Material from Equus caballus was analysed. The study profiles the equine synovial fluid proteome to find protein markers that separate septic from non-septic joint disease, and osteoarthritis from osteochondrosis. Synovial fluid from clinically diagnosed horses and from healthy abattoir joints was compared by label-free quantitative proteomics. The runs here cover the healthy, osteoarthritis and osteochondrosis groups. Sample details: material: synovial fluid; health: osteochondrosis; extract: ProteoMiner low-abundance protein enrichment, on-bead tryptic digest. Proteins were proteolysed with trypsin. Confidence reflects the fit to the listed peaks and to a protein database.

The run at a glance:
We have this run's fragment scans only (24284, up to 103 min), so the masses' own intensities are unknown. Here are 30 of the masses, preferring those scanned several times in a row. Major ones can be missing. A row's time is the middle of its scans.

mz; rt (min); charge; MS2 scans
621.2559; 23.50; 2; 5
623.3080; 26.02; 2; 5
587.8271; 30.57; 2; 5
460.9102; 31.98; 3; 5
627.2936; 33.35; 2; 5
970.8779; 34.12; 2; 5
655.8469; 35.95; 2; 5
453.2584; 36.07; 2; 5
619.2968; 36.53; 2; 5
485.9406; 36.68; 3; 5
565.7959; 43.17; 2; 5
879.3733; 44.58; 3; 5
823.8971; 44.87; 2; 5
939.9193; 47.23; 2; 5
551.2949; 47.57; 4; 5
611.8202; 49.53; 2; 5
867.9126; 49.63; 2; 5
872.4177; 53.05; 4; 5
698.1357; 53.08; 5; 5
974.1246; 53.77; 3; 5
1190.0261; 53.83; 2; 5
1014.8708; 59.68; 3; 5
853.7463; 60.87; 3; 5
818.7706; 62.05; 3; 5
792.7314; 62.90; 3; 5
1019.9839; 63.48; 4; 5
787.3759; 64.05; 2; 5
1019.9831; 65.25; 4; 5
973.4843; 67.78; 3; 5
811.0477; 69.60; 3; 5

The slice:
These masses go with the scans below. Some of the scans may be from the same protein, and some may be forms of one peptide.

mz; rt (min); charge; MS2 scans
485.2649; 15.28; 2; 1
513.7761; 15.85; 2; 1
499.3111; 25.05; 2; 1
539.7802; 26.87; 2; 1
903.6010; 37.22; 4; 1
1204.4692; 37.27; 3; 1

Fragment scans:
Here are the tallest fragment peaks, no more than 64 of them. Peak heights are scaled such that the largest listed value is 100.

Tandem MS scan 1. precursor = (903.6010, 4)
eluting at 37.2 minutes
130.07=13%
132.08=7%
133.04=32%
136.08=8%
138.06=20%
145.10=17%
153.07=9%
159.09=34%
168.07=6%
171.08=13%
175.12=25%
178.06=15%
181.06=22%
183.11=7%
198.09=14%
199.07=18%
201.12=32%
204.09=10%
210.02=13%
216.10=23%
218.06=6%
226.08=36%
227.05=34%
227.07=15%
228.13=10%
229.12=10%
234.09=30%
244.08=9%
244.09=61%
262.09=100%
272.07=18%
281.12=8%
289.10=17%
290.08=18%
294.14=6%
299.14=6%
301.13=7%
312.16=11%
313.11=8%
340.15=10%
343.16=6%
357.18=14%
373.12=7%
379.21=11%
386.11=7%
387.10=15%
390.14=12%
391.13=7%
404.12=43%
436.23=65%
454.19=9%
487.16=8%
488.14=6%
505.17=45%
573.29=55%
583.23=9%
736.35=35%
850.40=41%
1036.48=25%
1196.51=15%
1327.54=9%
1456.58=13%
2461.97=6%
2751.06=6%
Candidate peptides: {"TC[Carbamidomethyl]QDINEC[Carbamidomethyl]ETTNEC[Carbamidomethyl]REDEMC[Carbamidomethyl]WNYHGGFR": "secure"}
Source protein: EGF-containing fibulin-like extracellular matrix protein 1 (EFEMP1, F6PVG3)
Assignments:
133.04 immonium C(cam)
136.08 immonium Y
159.09 immonium W
175.12 y1
198.09 internal-TN-H2O
201.12 internal-DI-CO
216.10 internal-TN
228.13 internal-IN
229.12 internal-DI
234.09 a2
244.08 b2-H2O
244.09 internal-QD
262.09 b2
272.07 internal-EC[Carbamidomethyl]-H2O
289.10 internal-C[Carbamidomethyl]Q
290.08 internal-EC[Carbamidomethyl]
301.13 internal-WN
343.16 internal-DIN
357.18 internal-QDI
373.12 b3-NH3
379.21 y3
390.14 b3
391.13 internal-C[Carbamidomethyl]ET
404.12 internal-C[Carbamidomethyl]QD
436.23 y4
487.16 b4-H2O
488.14 b4-NH3
505.17 b4
573.29 y5
736.35 y6
850.40 y7
1036.48 y8
1196.51 y9
1327.54 y10
1456.58 y11
2461.97 y19
2751.06 y21

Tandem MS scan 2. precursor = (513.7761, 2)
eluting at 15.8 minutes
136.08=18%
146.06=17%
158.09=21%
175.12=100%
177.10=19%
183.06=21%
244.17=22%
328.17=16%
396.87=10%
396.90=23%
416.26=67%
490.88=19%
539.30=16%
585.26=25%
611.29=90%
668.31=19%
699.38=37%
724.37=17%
Candidate peptides: {"[Carbamidomethyl]-RNPADLQR": "uncertain"}
Source protein: EGF-containing fibulin-like extracellular matrix protein 1 (EFEMP1, F6PVG3), if the peptide is right
Assignments:
158.09 y1-NH3
175.12 y1
328.17 b2
416.26 y3
611.29 b5
699.38 y6
724.37 b6

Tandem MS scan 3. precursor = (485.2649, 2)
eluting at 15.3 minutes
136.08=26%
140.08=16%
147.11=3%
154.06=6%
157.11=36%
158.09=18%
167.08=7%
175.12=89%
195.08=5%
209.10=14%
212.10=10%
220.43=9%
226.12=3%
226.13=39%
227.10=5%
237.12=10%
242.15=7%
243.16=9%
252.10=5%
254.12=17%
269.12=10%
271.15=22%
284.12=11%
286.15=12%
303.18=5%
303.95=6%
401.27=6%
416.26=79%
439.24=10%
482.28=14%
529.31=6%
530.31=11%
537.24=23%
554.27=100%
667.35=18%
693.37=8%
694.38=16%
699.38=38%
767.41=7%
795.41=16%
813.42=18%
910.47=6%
Candidate peptides: {"RNPADLQR": "secure"}
Source protein: EGF-containing fibulin-like extracellular matrix protein 1 (EFEMP1, F6PVG3)
Assignments:
157.11 y1-H2O
158.09 y1-NH3
175.12 y1
212.10 internal-NP
242.15 internal-LQ
243.16 a2
254.12 b2-NH3
269.12 b5-NH3²⁺
271.15 b2
284.12 internal-PAD
286.15 y2-NH3
303.18 y2
416.26 y3
439.24 b4
537.24 b5-NH3
554.27 b5
667.35 b6
699.38 y6
767.41 a7
795.41 b7
813.42 y7

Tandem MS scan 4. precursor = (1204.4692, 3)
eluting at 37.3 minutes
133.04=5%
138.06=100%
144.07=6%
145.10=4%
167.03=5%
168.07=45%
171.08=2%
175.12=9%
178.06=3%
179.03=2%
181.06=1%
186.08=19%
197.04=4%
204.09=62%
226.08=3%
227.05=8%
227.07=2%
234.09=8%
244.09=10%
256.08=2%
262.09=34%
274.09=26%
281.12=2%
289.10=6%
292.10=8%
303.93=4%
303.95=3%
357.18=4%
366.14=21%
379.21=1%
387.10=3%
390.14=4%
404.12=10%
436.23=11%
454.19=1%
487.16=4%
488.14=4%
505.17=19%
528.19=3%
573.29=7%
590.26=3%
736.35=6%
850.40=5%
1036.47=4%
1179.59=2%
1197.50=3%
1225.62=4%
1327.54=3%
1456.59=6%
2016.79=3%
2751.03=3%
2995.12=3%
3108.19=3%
The same neutral mass as scan 1, in a different charge state and at about the same time. Shared peaks include that scan's y4, y5, y6, y7, y8, y10, y11 and y21.
Candidate peptides: {"TC[Carbamidomethyl]QDINEC[Carbamidomethyl]ETTNEC[Carbamidomethyl]REDEMC[Carbamidomethyl]WNYHGGFR": "secure"}
Source protein: EGF-containing fibulin-like extracellular matrix protein 1 (EFEMP1, F6PVG3)
Assignments:
133.04 immonium C(cam)
175.12 y1
234.09 a2
262.09 b2
357.18 internal-QDI
379.21 y3
390.14 b3
404.12 internal-C[Carbamidomethyl]QD
436.23 y4
487.16 b4-H2O
488.14 b4-NH3
505.17 b4
573.29 y5
736.35 y6
850.40 y7
1036.47 y8
1327.54 y10
1456.59 y11
2016.79 y15
2751.03 y21

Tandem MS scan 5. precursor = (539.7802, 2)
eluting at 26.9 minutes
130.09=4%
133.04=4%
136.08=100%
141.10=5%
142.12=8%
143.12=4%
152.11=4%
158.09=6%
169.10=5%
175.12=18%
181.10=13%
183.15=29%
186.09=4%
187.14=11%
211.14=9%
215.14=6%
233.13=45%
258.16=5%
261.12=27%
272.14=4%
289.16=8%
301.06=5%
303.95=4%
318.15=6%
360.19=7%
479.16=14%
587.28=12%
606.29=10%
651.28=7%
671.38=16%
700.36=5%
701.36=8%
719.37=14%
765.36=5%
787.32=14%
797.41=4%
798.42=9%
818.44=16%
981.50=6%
Candidate peptides: {"PYVLTSENR": "secure"}
Source protein: EGF-containing fibulin-like extracellular matrix protein 1 (EFEMP1, F6PVG3)
Assignments:
136.08 immonium Y
158.09 y1-NH3
175.12 y1
187.14 internal-LT-CO
215.14 internal-LT
233.13 a2
261.12 b2
272.14 y2-NH3
289.16 y2
360.19 b3
606.29 y5
719.37 y6
818.44 y7
981.50 y8

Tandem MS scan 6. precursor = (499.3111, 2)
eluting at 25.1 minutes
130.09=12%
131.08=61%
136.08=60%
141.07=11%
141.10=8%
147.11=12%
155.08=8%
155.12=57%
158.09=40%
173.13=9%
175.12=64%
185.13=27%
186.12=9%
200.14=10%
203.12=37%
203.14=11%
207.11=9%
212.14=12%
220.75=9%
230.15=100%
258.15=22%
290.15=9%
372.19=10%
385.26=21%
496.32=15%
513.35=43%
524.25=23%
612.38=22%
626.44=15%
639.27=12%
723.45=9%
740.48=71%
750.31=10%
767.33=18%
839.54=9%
Candidate peptides: {"KENLPKLR": "favoured"}
Source protein: ALMS1 centrosome and basal body associated protein (ALMS1, F7C992), if the peptide is right
Assignments:
158.09 y1-NH3
175.12 y1
230.15 a2
258.15 b2
372.19 b3
496.32 y4-NH3
513.35 y4
626.44 y5
723.45 y6-NH3
740.48 y6

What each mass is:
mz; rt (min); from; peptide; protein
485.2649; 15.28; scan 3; RNPADLQR; EFEMP1
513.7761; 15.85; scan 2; [Carbamidomethyl]-RNPADLQR (uncertain); EFEMP1, if the peptide is right
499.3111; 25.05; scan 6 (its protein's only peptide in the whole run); KENLPKLR (uncertain); ALMS1, if the peptide is right (rests on one peptide)
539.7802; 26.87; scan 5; PYVLTSENR; EFEMP1
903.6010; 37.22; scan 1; TC[Carbamidomethyl]QDINEC[Carbamidomethyl]ETTNEC[Carbamidomethyl]REDEMC[Carbamidomethyl]WNYHGGFR; EFEMP1
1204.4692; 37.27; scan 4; TC[Carbamidomethyl]QDINEC[Carbamidomethyl]ETTNEC[Carbamidomethyl]REDEMC[Carbamidomethyl]WNYHGGFR; EFEMP1

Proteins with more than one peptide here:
- Scans 1, 3, 4 and 5: 3 peptides of EGF-containing fibulin-like extracellular matrix protein 1 (EFEMP1, F6PVG3). These scans cover residues 262-269, 452-479 and 489-497 of its 614 residues. Scan 2 may belong here too.